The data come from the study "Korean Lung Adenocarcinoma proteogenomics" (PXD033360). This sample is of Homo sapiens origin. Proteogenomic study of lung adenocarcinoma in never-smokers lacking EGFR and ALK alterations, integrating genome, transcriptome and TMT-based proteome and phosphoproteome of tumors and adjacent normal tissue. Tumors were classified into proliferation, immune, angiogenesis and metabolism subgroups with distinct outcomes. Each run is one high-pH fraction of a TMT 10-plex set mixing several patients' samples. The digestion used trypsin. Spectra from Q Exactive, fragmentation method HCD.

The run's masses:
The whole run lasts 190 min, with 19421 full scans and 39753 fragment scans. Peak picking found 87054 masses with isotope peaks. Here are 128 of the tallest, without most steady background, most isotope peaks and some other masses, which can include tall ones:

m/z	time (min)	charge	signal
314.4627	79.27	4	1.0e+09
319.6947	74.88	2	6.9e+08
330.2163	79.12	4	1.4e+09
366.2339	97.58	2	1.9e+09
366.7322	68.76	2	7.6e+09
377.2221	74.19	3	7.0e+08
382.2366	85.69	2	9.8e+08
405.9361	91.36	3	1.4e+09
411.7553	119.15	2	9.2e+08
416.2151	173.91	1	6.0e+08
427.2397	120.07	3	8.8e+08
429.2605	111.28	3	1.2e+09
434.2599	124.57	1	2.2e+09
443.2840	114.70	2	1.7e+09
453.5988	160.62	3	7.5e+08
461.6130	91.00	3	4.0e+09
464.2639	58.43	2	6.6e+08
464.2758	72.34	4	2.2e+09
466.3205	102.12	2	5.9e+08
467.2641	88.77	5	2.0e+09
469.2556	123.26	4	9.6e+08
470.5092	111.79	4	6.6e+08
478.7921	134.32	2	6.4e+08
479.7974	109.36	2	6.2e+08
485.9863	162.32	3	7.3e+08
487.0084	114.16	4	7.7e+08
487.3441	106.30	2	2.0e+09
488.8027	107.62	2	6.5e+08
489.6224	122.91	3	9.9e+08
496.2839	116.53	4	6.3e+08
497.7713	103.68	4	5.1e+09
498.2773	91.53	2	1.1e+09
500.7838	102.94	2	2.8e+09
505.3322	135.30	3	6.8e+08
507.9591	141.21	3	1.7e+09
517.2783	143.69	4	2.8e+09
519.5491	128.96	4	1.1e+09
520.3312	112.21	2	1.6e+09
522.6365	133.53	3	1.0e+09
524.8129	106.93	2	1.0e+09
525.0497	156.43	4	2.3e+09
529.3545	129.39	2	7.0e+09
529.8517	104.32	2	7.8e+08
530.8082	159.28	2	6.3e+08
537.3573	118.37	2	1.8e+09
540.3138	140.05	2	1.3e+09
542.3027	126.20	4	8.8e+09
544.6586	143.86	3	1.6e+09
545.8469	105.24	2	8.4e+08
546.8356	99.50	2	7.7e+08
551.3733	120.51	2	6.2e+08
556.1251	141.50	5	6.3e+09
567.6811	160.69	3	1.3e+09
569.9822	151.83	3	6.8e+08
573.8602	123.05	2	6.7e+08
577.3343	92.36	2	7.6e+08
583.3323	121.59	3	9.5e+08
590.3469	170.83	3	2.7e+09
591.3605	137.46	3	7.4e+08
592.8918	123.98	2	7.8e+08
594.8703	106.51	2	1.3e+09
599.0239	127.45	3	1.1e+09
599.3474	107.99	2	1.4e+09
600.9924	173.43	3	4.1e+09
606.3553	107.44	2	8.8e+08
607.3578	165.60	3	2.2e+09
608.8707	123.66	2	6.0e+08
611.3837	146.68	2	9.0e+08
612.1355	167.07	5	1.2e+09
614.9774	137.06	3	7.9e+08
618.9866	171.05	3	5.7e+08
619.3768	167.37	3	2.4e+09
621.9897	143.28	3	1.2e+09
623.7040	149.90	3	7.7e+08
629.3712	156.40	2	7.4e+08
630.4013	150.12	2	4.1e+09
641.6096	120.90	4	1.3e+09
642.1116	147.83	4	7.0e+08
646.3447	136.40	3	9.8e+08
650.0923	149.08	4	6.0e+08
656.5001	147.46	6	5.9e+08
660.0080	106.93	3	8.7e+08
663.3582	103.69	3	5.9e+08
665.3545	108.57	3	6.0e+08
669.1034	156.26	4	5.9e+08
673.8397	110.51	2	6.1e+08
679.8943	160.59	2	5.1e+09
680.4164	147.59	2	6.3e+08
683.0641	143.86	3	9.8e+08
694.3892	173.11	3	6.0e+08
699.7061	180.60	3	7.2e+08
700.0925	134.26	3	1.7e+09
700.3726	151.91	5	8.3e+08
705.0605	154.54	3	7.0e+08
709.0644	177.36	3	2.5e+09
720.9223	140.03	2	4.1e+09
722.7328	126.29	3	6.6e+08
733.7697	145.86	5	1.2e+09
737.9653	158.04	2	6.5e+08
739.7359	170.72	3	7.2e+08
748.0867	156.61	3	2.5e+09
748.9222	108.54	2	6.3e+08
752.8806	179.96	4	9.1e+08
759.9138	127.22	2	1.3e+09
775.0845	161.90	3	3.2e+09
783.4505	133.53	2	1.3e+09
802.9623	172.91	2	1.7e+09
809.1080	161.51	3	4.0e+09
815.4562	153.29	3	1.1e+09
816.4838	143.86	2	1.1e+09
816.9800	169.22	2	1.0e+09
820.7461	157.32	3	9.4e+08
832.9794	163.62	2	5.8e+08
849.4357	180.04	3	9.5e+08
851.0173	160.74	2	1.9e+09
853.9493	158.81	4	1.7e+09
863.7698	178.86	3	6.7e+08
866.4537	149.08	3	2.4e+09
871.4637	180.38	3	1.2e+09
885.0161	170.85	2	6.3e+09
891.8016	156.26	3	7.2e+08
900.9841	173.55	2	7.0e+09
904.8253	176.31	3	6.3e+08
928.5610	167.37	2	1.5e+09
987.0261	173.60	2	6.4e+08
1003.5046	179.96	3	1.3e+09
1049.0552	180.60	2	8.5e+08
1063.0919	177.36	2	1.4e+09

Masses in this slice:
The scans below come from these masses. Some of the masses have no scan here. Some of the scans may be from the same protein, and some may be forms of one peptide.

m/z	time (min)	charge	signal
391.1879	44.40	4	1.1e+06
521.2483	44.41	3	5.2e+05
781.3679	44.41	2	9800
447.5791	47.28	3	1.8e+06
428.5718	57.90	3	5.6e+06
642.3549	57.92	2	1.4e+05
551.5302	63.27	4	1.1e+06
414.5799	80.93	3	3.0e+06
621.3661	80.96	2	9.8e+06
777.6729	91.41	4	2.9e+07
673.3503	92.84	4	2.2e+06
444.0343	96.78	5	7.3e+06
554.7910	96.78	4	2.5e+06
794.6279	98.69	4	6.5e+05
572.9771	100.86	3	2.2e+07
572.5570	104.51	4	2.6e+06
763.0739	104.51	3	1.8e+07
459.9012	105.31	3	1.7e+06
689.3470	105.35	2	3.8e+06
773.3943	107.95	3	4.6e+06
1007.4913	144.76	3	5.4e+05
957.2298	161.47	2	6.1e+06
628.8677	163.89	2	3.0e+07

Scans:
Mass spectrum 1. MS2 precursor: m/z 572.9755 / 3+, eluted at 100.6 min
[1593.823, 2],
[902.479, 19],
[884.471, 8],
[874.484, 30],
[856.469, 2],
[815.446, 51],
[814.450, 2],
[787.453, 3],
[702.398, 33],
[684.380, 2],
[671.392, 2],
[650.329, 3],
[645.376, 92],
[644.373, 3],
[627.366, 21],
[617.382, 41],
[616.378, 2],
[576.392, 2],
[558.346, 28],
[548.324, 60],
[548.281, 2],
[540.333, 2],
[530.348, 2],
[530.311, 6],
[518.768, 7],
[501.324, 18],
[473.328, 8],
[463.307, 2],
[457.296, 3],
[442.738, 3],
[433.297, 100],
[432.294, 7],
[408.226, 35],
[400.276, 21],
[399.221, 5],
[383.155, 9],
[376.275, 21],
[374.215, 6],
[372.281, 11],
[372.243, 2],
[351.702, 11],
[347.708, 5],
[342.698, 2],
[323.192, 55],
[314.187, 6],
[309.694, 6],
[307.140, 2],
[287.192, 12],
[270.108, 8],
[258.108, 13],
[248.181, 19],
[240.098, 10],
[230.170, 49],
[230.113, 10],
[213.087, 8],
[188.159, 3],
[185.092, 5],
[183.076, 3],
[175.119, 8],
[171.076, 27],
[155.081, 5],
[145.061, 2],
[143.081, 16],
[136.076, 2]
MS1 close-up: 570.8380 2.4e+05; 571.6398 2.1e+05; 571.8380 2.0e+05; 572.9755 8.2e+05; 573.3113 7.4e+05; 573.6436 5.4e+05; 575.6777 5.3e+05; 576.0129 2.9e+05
Proposed peptide: (tmt)-GLTGSP(ox)GSP(ox)GPDGK(tmt) [doubtful, 30%]
From: Collagen alpha-1(I) chain (COL1A1, P02452), if the peptide is right
Explained peaks: 143.081 -> int(P(ox)G-CO) | 145.061 -> int(GS) | 155.081 -> int(GP) | 171.076 -> int(P(ox)G) | 185.092 -> int(PD-CO) | 213.087 -> int(PD) | 230.170 -> intact tag | 240.098 -> int(GSP(ox)-H2O) | 258.108 -> int(GSP(ox)) | 270.108 -> int(GPD) | 287.192 -> b1 | 314.187 -> y4-H2O++ | 323.192 -> y4++ | 342.698 -> y5-H2O++ | 351.702 -> y5++ | 372.281 -> a2 | 376.275 -> y1 | 383.155 -> int(P(ox)GPD) | 399.221 -> y6-H2O++ | 400.276 -> b2 | 408.226 -> y6++ | 433.297 -> y2 | 442.738 -> y7-H2O++ | 473.328 -> a3 | 501.324 -> b3 | 530.311 -> y3-H2O | 530.348 -> a4 | 540.333 -> b4-H2O | 548.324 -> y3 | 558.346 -> b4 | 617.382 -> a5 | 627.366 -> b5-H2O | 645.376 -> b5 | 702.398 -> y5 | 787.453 -> a7 | 815.446 -> b7 | 874.484 -> a8 | 884.471 -> b8-H2O | 902.479 -> b8

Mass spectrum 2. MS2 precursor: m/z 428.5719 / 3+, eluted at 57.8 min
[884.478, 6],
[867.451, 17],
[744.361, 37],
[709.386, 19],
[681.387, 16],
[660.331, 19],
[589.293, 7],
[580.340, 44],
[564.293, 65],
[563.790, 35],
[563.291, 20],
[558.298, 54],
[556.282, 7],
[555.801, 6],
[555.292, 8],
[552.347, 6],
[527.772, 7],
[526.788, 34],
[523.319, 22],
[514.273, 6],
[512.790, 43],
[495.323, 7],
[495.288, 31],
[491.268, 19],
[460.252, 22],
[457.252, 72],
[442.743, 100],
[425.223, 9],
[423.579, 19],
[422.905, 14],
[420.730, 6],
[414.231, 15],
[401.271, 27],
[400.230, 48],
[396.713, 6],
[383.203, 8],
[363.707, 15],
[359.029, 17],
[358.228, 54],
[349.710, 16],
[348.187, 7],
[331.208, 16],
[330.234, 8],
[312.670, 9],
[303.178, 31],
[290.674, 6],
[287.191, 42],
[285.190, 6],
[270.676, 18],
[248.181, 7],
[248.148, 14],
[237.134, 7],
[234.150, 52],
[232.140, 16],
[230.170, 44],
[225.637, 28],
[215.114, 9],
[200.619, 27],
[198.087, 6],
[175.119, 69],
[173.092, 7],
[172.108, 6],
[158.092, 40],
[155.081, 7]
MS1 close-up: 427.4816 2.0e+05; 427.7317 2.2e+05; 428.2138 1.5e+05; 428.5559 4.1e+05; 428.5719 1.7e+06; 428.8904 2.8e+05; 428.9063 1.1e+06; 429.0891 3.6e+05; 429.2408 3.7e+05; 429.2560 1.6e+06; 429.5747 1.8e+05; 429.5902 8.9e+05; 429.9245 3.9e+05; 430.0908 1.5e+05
Proposed peptide: (tmt)-GPRGETGPAGR [confident, 99%]
From: Collagen alpha-1(I) chain (COL1A1, P02452)
Explained peaks: 155.081 -> int(GP) | 158.092 -> y1-NH3 | 175.119 -> y1 | 200.619 -> y4++ | 215.114 -> y2-NH3 | 230.170 -> intact tag | 232.140 -> y2 | 270.676 -> b3++ | 287.191 -> b1 | 290.674 -> b4-NH3++ | 303.178 -> y3 | 363.707 -> b5++ | 383.203 -> y4-NH3 | 400.230 -> y4 | 414.231 -> b6++ | 442.743 -> b7++ | 457.252 -> y5 | 491.268 -> b8++ | 523.319 -> b3-NH3 | 526.788 -> b9++ | 558.298 -> y6 | 580.340 -> b4-NH3 | 709.386 -> b5-NH3 | 744.361 -> y8 | 867.451 -> b7-NH3 | 884.478 -> b7

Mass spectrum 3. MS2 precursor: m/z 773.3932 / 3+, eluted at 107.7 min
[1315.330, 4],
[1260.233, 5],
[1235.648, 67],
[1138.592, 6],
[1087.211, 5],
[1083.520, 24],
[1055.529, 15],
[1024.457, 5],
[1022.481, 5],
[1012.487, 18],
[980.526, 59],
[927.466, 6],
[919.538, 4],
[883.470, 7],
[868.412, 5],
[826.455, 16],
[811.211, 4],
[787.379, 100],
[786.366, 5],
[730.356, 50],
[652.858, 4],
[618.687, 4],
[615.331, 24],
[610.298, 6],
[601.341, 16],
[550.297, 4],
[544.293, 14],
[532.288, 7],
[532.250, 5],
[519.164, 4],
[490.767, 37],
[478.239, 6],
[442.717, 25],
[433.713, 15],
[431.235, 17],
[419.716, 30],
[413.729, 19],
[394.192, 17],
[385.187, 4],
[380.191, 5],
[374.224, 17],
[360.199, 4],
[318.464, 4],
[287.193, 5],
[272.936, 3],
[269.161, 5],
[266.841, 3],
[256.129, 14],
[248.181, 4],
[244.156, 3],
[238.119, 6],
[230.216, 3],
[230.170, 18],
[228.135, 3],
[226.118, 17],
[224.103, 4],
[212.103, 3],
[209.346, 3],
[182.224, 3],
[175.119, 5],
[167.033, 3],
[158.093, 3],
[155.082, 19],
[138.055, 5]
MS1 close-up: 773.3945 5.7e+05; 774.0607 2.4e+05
Proposed peptide: (tmt)-GSP(ox)GADGPAGAPGTPGPQGIAGQR [leaning, 75%]
From: Collagen alpha-1(I) chain (COL1A1, P02452), if the peptide is right
Explained peaks: 155.082 -> int(GP) | 158.093 -> y1-NH3 | 175.119 -> y1 | 226.118 -> int(PQ) | 230.170 -> intact tag | 238.119 -> int(PGT-H2O) | 256.129 -> int(PGT) | 287.193 -> b1 | 360.199 -> y3 | 374.224 -> b2 | 380.191 -> int(PGPQ) | 413.729 -> y8++ | 431.235 -> y4 | 490.767 -> y10++ | 532.288 -> y11-H2O++ | 544.293 -> b4 | 550.297 -> int(PGPQGI) | 601.341 -> y6 | 615.331 -> b5 | 730.356 -> b6 | 787.379 -> b7 | 826.455 -> y8 | 883.470 -> y9 | 980.526 -> y10 | 1012.487 -> b10 | 1055.529 -> a11 | 1083.520 -> b11 | 1138.592 -> y12 | 1235.648 -> y13

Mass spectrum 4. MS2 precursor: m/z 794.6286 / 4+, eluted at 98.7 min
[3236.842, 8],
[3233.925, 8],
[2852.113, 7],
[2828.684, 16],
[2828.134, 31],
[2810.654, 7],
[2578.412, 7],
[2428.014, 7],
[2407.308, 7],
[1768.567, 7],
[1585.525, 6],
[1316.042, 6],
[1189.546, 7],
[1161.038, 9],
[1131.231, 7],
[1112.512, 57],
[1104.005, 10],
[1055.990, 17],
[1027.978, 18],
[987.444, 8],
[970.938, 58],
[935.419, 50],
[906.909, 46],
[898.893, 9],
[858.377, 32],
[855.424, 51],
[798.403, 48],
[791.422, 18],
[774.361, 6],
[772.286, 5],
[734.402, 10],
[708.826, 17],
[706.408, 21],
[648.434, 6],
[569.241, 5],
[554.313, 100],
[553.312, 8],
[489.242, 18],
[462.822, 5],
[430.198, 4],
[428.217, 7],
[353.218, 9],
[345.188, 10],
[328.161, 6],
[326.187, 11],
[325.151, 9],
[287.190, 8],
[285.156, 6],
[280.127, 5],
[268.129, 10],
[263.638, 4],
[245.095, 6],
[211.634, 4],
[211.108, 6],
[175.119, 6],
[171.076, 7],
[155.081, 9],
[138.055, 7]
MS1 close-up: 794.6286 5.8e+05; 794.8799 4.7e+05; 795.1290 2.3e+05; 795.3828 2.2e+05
Proposed peptide: (tmt)-GPP(ox)GPM(ox)GPP(ox)GLAGPP(ox)GESGREGAP(ox)GAEGSP(ox)GR [leaning, 70%]
From: Collagen alpha-1(I) chain (COL1A1, P02452), if the peptide is right
Explained peaks: 155.081 -> int(GP) | 171.076 -> int(P(ox)G) | 175.119 -> y1 | 211.108 -> int(PP(ox)) | 245.095 -> int(PM(ox)) | 268.129 -> int(PP(ox)G) | 287.190 -> b1 | 325.151 -> int(GPP(ox)G) | 328.161 -> y3-NH3 | 345.188 -> y3 | 430.198 -> y9++ | 489.242 -> y5 | 554.313 -> b4 | 569.241 -> int(PP(ox)GPM(ox)G) | 708.826 -> y15++ | 734.402 -> b6-CH4SO | 774.361 -> y25+++ | 791.422 -> b7-CH4SO | 798.403 -> b6 | 855.424 -> b7 | 858.377 -> y18++ | 906.909 -> y19++ | 935.419 -> y20++ | 970.938 -> y21++ | 987.444 -> y11 | 1055.990 -> y23++ | 1104.005 -> y24-NH3++ | 1112.512 -> y24++ | 1161.038 -> y25++ | 1189.546 -> y26++

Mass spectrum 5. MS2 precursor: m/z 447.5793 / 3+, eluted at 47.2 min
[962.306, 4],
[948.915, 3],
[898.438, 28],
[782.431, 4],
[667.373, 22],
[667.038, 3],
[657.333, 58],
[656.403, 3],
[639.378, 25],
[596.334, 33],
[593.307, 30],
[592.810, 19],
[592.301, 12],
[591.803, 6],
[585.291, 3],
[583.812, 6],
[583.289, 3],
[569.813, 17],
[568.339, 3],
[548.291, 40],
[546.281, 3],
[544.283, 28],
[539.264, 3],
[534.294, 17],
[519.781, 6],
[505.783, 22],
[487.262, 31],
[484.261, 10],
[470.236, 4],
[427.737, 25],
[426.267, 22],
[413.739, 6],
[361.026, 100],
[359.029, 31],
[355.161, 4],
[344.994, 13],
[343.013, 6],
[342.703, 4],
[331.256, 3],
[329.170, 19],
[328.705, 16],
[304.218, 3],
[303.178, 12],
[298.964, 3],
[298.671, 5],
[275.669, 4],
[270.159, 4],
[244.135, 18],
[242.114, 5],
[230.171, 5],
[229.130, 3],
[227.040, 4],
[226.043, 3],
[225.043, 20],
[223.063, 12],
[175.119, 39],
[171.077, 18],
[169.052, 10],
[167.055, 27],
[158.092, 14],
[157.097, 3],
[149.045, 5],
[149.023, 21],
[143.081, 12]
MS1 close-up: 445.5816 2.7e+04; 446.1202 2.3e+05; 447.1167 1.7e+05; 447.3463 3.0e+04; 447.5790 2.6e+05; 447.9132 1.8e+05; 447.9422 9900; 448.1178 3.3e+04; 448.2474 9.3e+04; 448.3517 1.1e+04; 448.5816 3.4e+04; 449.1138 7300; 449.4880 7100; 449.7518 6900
Proposed peptide: (tmt)-GRP(ox)GAP(ox)GP(ox)AGAR [leaning, 70%]
From: Collagen alpha-1(I) chain (COL1A1, P02452), if the peptide is right
Explained peaks: 143.081 -> int(P(ox)G-CO) | 158.092 -> y1-NH3 | 171.077 -> int(P(ox)G) | 175.119 -> y1 | 229.130 -> y2-NH3 | 230.171 -> intact tag | 242.114 -> int(P(ox)GA) | 244.135 -> y5++ | 270.159 -> b3-NH3++ | 298.671 -> b4-NH3++ | 303.178 -> y3 | 329.170 -> y7++ | 342.703 -> b5++ | 355.161 -> int(P(ox)GAP(ox)) | 426.267 -> b2-NH3 | 427.737 -> b7++ | 470.236 -> y5-NH3 | 484.261 -> b8++ | 487.262 -> y5 | 519.781 -> b9++ | 544.283 -> y6 | 548.291 -> b10++ | 583.812 -> b11++ | 596.334 -> b4-NH3 | 657.333 -> y7 | 667.373 -> b5-NH3 | 898.438 -> y10

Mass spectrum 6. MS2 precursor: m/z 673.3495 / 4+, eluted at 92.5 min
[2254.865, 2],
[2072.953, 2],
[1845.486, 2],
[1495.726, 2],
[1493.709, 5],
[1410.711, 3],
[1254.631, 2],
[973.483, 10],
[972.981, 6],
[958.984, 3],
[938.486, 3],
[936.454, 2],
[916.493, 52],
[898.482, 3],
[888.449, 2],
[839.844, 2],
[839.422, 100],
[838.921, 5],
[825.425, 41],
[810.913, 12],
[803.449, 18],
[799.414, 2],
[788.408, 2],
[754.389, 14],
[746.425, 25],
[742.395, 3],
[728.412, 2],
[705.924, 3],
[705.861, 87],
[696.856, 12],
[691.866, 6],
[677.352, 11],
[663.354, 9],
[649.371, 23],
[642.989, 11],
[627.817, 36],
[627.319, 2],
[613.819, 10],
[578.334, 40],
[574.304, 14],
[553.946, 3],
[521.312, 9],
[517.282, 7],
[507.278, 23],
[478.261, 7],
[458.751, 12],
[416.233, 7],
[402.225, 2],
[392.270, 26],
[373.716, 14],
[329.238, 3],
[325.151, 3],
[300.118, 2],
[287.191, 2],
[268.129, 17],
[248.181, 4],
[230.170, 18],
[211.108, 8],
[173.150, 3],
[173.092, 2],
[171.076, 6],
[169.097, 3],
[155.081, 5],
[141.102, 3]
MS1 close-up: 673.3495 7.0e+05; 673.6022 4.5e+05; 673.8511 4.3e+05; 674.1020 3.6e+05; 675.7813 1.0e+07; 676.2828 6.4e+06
Proposed peptide: no confident match

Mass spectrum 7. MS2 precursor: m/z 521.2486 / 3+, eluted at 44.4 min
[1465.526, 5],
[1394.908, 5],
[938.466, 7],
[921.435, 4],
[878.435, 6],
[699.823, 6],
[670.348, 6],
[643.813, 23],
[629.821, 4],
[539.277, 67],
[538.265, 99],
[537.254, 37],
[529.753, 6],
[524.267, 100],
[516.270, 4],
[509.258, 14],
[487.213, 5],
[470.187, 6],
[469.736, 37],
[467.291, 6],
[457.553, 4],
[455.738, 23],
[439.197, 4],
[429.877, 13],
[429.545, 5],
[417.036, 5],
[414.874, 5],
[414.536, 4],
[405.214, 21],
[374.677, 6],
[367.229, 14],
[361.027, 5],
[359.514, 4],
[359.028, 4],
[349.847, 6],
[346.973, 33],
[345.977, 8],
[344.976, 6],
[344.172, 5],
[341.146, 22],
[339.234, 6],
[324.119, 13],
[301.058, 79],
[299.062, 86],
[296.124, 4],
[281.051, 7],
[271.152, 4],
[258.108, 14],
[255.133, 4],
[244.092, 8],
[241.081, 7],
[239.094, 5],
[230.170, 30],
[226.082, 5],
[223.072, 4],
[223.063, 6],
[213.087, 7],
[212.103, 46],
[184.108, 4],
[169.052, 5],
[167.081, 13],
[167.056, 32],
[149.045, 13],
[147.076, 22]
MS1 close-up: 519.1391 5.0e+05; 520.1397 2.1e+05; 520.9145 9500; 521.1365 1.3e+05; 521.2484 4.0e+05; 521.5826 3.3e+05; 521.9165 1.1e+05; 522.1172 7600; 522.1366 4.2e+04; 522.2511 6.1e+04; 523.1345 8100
Proposed peptide: (tmt)-HGDNREHPNEQ [confident, 99%]
From: C-terminal-binding protein 2 (CTBP2, P56545)
Explained peaks: 147.076 -> y1 | 230.170 -> intact tag | 258.108 -> y2-H2O | 339.234 -> a1 | 341.146 -> int(PNE) | 367.229 -> b1 | 405.214 -> b5++ | 469.736 -> b6++ | 470.187 -> y4-NH3 | 487.213 -> y4 | 529.753 -> b7-NH3++ | 537.254 -> int(NREH) | 538.265 -> b7++ | 539.277 -> b3 | 643.813 -> b9++ | 699.823 -> b10-NH3++ | 921.435 -> b6-NH3 | 938.466 -> b6

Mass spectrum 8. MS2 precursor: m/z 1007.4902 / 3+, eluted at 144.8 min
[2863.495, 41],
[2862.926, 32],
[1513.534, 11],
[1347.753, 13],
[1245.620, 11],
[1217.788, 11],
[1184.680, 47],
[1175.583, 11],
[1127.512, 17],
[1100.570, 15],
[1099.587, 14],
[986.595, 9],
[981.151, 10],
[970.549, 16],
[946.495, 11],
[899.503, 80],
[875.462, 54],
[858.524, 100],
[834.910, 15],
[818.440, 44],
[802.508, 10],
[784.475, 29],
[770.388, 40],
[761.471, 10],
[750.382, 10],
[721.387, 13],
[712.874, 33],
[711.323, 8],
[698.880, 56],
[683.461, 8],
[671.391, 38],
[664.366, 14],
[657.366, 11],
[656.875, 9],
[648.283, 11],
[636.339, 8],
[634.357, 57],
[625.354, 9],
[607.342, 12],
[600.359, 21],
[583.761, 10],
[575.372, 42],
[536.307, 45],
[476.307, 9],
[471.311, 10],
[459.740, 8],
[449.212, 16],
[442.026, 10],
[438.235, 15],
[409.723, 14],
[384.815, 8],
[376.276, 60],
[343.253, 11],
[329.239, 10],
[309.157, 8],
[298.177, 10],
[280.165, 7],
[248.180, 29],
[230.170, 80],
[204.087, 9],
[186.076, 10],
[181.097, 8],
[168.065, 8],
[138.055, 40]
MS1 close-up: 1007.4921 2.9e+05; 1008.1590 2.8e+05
Proposed peptide: (tmt)-VFC(cam)NM(ox)ETGETC(cam)VYPTQPSVAQK(tmt) [confident, 99%]
From: Collagen alpha-1(I) chain (COL1A1, P02452)
Explained peaks: 230.170 -> intact tag | 329.239 -> b1 | 376.276 -> y1 | 476.307 -> b2 | 575.372 -> y3 | 636.339 -> b3 | 750.382 -> b4 | 761.471 -> y5 | 858.524 -> y6 | 1127.512 -> b7 | 1184.680 -> y9 | 1347.753 -> y10

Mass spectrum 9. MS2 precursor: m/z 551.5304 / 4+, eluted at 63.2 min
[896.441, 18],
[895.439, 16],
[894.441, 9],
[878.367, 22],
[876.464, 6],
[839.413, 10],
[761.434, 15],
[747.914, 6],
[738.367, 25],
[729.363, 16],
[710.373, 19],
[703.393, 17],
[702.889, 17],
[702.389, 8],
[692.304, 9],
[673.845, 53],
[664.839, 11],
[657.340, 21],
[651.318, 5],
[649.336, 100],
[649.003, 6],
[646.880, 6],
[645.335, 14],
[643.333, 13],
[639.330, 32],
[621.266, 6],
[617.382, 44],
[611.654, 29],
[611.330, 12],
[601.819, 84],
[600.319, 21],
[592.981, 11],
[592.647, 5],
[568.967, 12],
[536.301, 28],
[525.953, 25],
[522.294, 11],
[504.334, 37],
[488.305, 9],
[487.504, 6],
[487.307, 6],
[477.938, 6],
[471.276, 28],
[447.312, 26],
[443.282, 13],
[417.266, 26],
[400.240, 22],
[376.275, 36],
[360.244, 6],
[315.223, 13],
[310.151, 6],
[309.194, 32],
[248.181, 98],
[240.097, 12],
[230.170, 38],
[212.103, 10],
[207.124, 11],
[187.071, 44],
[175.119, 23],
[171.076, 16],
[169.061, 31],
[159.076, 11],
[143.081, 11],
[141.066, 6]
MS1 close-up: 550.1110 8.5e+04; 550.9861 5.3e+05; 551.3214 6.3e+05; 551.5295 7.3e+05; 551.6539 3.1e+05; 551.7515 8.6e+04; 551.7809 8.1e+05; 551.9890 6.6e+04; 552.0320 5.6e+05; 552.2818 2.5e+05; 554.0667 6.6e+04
Proposed peptide: (tmt)-EGAP(ox)GAEGSP(ox)GRDGSP(ox)GAK(tmt) [leaning, 70%]
From: Collagen alpha-1(I) chain (COL1A1, P02452), if the peptide is right
Explained peaks: 143.081 -> int(P(ox)G-CO) | 159.076 -> int(EG-CO) | 169.061 -> int(EG-H2O) | 171.076 -> int(P(ox)G) | 187.071 -> int(EG) | 230.170 -> intact tag | 309.194 -> y4++ | 376.275 -> y1 | 447.312 -> y2 | 487.307 -> y3-NH3 | 504.334 -> y3 | 600.319 -> b4 | 601.819 -> y10++ | 617.382 -> y4 | 639.330 -> b5-H2O | 645.335 -> y11++ | 657.340 -> b5 | 664.839 -> y12-H2O++ | 673.845 -> y12++ | 710.373 -> b6-H2O | 729.363 -> y13-H2O++ | 738.367 -> y13++ | 761.434 -> y6 | 839.413 -> b7-H2O | 876.464 -> y7 | 894.441 -> y17++

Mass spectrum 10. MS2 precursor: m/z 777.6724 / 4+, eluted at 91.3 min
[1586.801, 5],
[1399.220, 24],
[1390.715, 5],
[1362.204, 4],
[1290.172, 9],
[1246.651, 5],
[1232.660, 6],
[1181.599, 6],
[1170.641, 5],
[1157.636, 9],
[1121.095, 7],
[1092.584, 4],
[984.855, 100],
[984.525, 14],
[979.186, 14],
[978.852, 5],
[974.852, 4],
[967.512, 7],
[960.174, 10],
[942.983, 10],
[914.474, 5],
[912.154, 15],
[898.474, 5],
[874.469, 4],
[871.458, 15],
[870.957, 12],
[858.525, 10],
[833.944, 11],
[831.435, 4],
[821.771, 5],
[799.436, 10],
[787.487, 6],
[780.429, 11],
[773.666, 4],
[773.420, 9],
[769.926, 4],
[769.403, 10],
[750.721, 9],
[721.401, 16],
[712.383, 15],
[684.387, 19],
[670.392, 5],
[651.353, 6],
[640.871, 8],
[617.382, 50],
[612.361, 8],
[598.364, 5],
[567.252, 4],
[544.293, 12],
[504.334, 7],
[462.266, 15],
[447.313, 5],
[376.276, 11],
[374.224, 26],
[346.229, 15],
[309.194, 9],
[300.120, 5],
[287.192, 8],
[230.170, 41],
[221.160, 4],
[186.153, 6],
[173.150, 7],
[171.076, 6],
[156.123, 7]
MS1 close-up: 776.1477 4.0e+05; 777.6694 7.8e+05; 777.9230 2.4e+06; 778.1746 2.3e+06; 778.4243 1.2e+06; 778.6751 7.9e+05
Proposed peptide: (tmt)-GSP(ox)GPAGPK(tmt)GSP(ox)GEAGRP(ox)GEAGLP(ox)GAK(tmt) [leaning, 75%]
From: Collagen alpha-1(I) chain (COL1A1, P02452), if the peptide is right
Explained peaks: 171.076 -> int(P(ox)G) | 230.170 -> intact tag | 287.192 -> b1 | 300.120 -> int(P(ox)GE) | 309.194 -> y4++ | 346.229 -> a2 | 374.224 -> b2 | 376.276 -> y1 | 447.313 -> y2 | 504.334 -> y3 | 544.293 -> b4 | 612.361 -> b9++ | 617.382 -> y4 | 640.871 -> b10++ | 684.387 -> b11++ | 712.383 -> b6 | 721.401 -> y13++ | 750.721 -> b20+++ | 769.403 -> b7 | 773.420 -> p-NH3++++ | 773.666 -> p-NH3++++ iso1 | 780.429 -> y20+++ | 787.487 -> y6 | 799.436 -> y21+++ | 833.944 -> b14++ | 858.525 -> y7 | 870.957 -> y16++ | 871.458 -> y16++ iso1 | 874.469 -> y24+++ | 912.154 -> y25+++ | 914.474 -> y17++ | 942.983 -> y18++ | 967.512 -> b17-NH3++ | 1157.636 -> y10

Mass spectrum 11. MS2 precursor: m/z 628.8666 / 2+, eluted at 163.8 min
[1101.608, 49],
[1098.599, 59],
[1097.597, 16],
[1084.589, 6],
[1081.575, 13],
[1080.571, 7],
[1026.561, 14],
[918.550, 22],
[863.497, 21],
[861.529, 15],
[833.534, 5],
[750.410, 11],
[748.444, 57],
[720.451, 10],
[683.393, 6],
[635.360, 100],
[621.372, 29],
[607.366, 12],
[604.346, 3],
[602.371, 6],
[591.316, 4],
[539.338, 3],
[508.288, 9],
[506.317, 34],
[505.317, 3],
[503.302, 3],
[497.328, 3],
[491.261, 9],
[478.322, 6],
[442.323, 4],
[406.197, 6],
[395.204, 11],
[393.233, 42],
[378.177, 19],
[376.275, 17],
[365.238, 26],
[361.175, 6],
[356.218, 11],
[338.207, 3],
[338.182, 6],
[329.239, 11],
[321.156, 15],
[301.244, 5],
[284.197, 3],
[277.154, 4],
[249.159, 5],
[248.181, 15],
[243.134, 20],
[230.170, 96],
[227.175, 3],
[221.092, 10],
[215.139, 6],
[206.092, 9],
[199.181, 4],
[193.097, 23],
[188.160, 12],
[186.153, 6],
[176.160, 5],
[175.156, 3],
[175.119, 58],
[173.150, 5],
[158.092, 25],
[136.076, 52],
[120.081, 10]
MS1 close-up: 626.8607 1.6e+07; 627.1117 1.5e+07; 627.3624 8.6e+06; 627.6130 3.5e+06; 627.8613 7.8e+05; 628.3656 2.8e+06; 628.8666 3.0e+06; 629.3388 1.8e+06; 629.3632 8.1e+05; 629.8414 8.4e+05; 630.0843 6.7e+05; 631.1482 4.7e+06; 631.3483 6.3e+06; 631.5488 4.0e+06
Proposed peptide: not identified

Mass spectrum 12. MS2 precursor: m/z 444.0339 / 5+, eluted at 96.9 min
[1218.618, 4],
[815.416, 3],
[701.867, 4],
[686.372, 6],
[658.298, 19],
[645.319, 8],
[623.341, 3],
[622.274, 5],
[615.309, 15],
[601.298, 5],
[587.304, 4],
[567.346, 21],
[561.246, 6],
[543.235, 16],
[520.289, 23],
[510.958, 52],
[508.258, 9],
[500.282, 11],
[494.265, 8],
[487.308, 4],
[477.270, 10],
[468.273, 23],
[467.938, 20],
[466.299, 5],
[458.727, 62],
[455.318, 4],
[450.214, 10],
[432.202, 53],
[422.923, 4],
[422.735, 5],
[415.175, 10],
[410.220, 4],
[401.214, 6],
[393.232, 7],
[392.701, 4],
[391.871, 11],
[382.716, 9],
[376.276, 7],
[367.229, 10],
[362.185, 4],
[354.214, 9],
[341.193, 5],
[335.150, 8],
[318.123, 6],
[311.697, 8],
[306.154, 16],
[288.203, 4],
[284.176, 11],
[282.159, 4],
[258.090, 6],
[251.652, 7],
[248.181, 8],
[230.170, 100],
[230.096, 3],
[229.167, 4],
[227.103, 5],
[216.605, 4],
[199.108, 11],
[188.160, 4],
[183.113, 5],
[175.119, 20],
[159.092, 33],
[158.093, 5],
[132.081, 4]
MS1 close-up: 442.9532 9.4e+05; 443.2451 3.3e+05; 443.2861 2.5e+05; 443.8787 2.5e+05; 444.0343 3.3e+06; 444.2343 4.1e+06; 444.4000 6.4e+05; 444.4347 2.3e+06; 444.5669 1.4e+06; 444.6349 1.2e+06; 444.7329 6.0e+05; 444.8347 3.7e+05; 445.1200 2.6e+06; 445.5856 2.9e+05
Proposed peptide: (tmt)-YHDRDVWK(tmt)PEPC(cam)R [confident, 99%]
From: Collagen alpha-1(I) chain (COL1A1, P02452)
Explained peaks: 158.093 -> y1-NH3 | 159.092 -> imm(W) | 175.119 -> y1 | 199.108 -> int(PE-CO) | 216.605 -> y3++ | 227.103 -> int(PE) | 230.096 -> int(PC(cam)-CO) | 230.170 -> intact tag | 258.090 -> int(PC(cam)) | 306.154 -> b5+++ | 318.123 -> y2-NH3 | 335.150 -> y2 | 392.701 -> b4-NH3++ | 393.232 -> b1 | 401.214 -> b4++ | 415.175 -> y3-NH3 | 432.202 -> y3 | 450.214 -> b5-NH3++ | 455.318 -> int(K(tmt)P) | 458.727 -> b5++ | 508.258 -> b6++ | 520.289 -> b8+++ | 543.235 -> y4-H2O | 561.246 -> y4 | 601.298 -> b7++ | 645.319 -> b3 | 658.298 -> y5

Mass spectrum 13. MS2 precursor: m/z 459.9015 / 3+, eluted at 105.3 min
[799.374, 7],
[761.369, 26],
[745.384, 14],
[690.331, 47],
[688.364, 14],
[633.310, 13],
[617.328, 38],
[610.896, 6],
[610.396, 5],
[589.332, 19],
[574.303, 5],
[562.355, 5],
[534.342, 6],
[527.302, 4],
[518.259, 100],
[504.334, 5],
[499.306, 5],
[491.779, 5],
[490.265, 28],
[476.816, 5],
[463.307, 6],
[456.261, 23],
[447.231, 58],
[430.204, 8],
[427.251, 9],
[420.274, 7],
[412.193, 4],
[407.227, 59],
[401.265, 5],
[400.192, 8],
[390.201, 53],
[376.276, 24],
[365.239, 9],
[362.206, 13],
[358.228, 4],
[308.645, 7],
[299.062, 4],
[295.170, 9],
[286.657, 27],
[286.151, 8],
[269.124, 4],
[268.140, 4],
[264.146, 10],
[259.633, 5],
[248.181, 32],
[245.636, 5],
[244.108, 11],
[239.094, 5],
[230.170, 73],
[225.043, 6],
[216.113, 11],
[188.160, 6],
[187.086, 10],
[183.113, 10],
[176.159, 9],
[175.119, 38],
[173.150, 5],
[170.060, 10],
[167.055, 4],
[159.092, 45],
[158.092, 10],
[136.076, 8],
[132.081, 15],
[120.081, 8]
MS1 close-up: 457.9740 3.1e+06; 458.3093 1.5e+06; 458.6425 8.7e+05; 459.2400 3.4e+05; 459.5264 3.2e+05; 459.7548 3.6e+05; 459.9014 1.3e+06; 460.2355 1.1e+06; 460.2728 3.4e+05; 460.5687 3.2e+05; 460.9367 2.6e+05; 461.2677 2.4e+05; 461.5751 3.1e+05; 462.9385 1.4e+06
Proposed peptide: (tmt)-C(cam)QVAGWGSQR [confident, 99%]
From: Azurocidin (AZU1, P20160)
Explained peaks: 158.092 -> y1-NH3 | 159.092 -> imm(W) | 175.119 -> y1 | 216.113 -> int(GW-CO) | 230.170 -> intact tag | 244.108 -> int(GW) | 286.151 -> y2-NH3 | 308.645 -> y5-NH3++ | 362.206 -> a1 | 390.201 -> b1 | 430.204 -> y4-NH3 | 447.231 -> y4 | 490.265 -> a2 | 518.259 -> b2 | 589.332 -> a3 | 617.328 -> b3 | 633.310 -> y5 | 688.364 -> b4 | 690.331 -> y6 | 745.384 -> b5 | 761.369 -> y7

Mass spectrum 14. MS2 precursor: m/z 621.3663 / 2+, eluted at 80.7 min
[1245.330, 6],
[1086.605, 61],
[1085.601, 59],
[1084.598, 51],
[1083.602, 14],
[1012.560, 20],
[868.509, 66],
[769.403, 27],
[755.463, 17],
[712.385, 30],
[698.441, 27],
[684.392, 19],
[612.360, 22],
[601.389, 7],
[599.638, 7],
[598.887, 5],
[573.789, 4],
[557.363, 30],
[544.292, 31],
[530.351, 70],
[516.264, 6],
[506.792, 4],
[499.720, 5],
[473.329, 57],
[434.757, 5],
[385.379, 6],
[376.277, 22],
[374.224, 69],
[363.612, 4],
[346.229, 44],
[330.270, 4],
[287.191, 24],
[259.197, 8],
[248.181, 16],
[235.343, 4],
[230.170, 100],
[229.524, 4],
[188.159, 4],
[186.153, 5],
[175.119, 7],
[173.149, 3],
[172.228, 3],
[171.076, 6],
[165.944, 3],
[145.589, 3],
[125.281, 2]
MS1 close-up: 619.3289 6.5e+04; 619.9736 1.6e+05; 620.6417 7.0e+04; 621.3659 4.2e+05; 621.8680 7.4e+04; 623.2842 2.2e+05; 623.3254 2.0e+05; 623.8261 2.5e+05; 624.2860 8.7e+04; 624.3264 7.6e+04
Proposed peptide: (tmt)-GSP(ox)GPAGPK(tmt) [fairly confident, 90%]
From: Collagen alpha-1(I) chain (COL1A1, P02452)
Explained peaks: 171.076 -> int(P(ox)G) | 230.170 -> intact tag | 259.197 -> a1 | 287.191 -> b1 | 346.229 -> a2 | 374.224 -> b2 | 376.277 -> y1 | 434.757 -> y7++ | 473.329 -> y2 | 530.351 -> y3 | 544.292 -> b4 | 601.389 -> y4 | 612.360 -> p-H2O++ | 684.392 -> a6 | 698.441 -> y5 | 712.385 -> b6 | 755.463 -> y6 | 769.403 -> b7 | 868.509 -> y7

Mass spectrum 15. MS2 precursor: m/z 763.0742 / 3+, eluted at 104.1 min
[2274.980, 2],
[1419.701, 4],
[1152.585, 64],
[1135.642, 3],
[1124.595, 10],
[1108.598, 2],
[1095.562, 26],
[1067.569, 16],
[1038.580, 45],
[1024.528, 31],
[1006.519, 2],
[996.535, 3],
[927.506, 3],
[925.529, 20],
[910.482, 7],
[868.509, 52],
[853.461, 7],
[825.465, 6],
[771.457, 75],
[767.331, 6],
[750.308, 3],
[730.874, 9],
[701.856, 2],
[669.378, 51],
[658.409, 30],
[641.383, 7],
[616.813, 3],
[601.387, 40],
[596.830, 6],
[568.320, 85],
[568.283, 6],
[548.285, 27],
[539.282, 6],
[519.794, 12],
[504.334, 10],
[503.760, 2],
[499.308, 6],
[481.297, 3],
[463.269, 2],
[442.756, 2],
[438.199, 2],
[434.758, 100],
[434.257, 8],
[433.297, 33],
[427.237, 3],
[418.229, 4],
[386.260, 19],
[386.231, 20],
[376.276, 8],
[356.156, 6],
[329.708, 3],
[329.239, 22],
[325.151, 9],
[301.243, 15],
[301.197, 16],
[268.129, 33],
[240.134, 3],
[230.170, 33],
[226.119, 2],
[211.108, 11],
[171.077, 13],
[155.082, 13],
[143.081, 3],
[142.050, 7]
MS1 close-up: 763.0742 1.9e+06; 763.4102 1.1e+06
Proposed peptide: (tmt)-VGP(ox)P(ox)GPSGNAGPP(ox)GPP(ox)GPAGK(tmt) [leaning, 75%]
From: Collagen alpha-1(I) chain (COL1A1, P02452), if the peptide is right
Explained peaks: 143.081 -> int(GP(ox)-CO) | 155.082 -> int(GP) | 171.077 -> int(GP(ox)) | 211.108 -> int(PP(ox)) | 226.119 -> int(AGP) | 230.170 -> intact tag | 268.129 -> int(P(ox)GP) | 301.197 -> y4++ | 301.243 -> a1 | 325.151 -> int(GPP(ox)G) | 329.239 -> b1 | 329.708 -> y5++ | 356.156 -> int(PSGN) | 376.276 -> y1 | 386.231 -> y6++ | 386.260 -> b2 | 433.297 -> y2 | 434.758 -> y7++ | 438.199 -> int(P(ox)GPP(ox)G) | 463.269 -> y8++ | 481.297 -> b3-H2O | 499.308 -> b3 | 504.334 -> y3 | 519.794 -> y9++ | 568.320 -> y10++ | 596.830 -> y11++ | 601.387 -> y4 | 641.383 -> y5-NH3 | 658.409 -> y5 | 669.378 -> b5 | 771.457 -> y6 | 825.465 -> a7 | 853.461 -> b7 | 868.509 -> y7 | 910.482 -> b8 | 925.529 -> y8 | 996.535 -> a9 | 1006.519 -> b9-H2O | 1024.528 -> b9 | 1038.580 -> y9 | 1067.569 -> a10 | 1095.562 -> b10 | 1124.595 -> a11 | 1152.585 -> b11 | 1419.701 -> b14

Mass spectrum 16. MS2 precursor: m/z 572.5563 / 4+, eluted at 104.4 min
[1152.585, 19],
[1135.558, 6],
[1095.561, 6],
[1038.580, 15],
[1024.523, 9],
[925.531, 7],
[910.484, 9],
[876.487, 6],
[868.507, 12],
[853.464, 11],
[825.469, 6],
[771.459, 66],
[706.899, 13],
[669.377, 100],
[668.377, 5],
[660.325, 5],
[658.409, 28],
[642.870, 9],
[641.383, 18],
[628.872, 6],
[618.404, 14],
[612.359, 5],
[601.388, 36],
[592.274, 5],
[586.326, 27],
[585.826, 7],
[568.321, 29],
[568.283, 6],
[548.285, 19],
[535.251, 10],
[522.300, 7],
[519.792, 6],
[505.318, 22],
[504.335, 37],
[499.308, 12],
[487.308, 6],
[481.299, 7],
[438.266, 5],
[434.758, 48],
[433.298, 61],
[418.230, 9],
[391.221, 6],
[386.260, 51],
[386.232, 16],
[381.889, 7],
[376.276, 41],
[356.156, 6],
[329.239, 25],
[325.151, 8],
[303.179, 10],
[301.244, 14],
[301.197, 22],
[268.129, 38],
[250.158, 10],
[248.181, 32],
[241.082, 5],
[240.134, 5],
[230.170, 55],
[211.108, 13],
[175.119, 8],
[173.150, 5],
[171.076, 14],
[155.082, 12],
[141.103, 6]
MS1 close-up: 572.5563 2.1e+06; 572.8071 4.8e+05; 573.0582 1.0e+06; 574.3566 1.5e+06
Proposed peptide: (tmt)-VGP(ox)P(ox)GPSGNAGPP(ox)GPP(ox)GPAGK(tmt) [fairly confident, 90%]
From: Collagen alpha-1(I) chain (COL1A1, P02452)
Explained peaks: 155.082 -> int(GP) | 171.076 -> int(GP(ox)) | 211.108 -> int(PP(ox)) | 230.170 -> intact tag | 268.129 -> int(P(ox)GP) | 301.197 -> y4++ | 301.244 -> a1 | 325.151 -> int(GPP(ox)G) | 329.239 -> b1 | 356.156 -> int(PSGN) | 376.276 -> y1 | 386.232 -> y6++ | 386.260 -> b2 | 433.298 -> y2 | 434.758 -> y7++ | 481.299 -> b3-H2O | 487.308 -> y3-NH3 | 499.308 -> b3 | 504.335 -> y3 | 519.792 -> y9++ | 535.251 -> int(PP(ox)GPP(ox)G) | 568.321 -> y10++ | 601.388 -> y4 | 612.359 -> b4 | 641.383 -> y5-NH3 | 658.409 -> y5 | 669.377 -> b5 | 771.459 -> y6 | 825.469 -> a7 | 853.464 -> b7 | 868.507 -> y7 | 910.484 -> b8 | 925.531 -> y8 | 1024.523 -> b9 | 1038.580 -> y9 | 1095.561 -> b10 | 1135.558 -> b11-NH3 | 1152.585 -> b11

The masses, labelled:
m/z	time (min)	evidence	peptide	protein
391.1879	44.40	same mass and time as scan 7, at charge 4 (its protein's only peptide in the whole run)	(tmt)-HGDNREHPNEQ	CTBP2 (rests on one peptide)
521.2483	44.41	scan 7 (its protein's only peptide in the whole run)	(tmt)-HGDNREHPNEQ	CTBP2 (rests on one peptide)
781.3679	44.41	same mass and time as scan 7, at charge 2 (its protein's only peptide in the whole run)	(tmt)-HGDNREHPNEQ	CTBP2 (rests on one peptide)
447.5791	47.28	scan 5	(tmt)-GRP(ox)GAP(ox)GP(ox)AGAR (uncertain)	COL1A1, if the peptide is right
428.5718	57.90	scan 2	(tmt)-GPRGETGPAGR	COL1A1
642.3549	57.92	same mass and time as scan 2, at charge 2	(tmt)-GPRGETGPAGR	COL1A1
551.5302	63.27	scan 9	(tmt)-EGAP(ox)GAEGSP(ox)GRDGSP(ox)GAK(tmt) (uncertain)	COL1A1, if the peptide is right
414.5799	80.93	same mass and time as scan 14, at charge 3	(tmt)-GSP(ox)GPAGPK(tmt)	COL1A1
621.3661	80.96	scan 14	(tmt)-GSP(ox)GPAGPK(tmt)	COL1A1
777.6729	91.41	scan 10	(tmt)-GSP(ox)GPAGPK(tmt)GSP(ox)GEAGRP(ox)GEAGLP(ox)GAK(tmt) (uncertain)	COL1A1, if the peptide is right
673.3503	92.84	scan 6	unknown	-
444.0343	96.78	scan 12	(tmt)-YHDRDVWK(tmt)PEPC(cam)R	COL1A1
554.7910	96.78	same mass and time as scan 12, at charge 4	(tmt)-YHDRDVWK(tmt)PEPC(cam)R	COL1A1
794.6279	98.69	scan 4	(tmt)-GPP(ox)GPM(ox)GPP(ox)GLAGPP(ox)GESGREGAP(ox)GAEGSP(ox)GR (uncertain)	COL1A1, if the peptide is right
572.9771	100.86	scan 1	(tmt)-GLTGSP(ox)GSP(ox)GPDGK(tmt) (only a guess)	COL1A1, if the peptide is right
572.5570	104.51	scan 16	(tmt)-VGP(ox)P(ox)GPSGNAGPP(ox)GPP(ox)GPAGK(tmt)	COL1A1
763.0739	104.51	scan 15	(tmt)-VGP(ox)P(ox)GPSGNAGPP(ox)GPP(ox)GPAGK(tmt) (uncertain)	COL1A1, if the peptide is right
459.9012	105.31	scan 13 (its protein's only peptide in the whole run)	(tmt)-C(cam)QVAGWGSQR	AZU1 (rests on one peptide)
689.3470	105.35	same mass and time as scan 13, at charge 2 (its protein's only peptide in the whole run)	(tmt)-C(cam)QVAGWGSQR	AZU1 (rests on one peptide)
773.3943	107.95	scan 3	(tmt)-GSP(ox)GADGPAGAPGTPGPQGIAGQR (uncertain)	COL1A1, if the peptide is right
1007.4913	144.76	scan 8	(tmt)-VFC(cam)NM(ox)ETGETC(cam)VYPTQPSVAQK(tmt)	COL1A1
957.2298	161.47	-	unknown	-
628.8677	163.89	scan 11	unknown	-

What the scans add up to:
- Scans 2, 8, 12, 14 and 16: 5 peptides of Collagen alpha-1(I) chain (COL1A1, P02452). These scans cover residues 47-59, 512-520, 883-903, 908-918 and 1289-1310 of its 1464 residues. Scans 1, 3, 4, 5, 9, 10 and 15 may belong here too.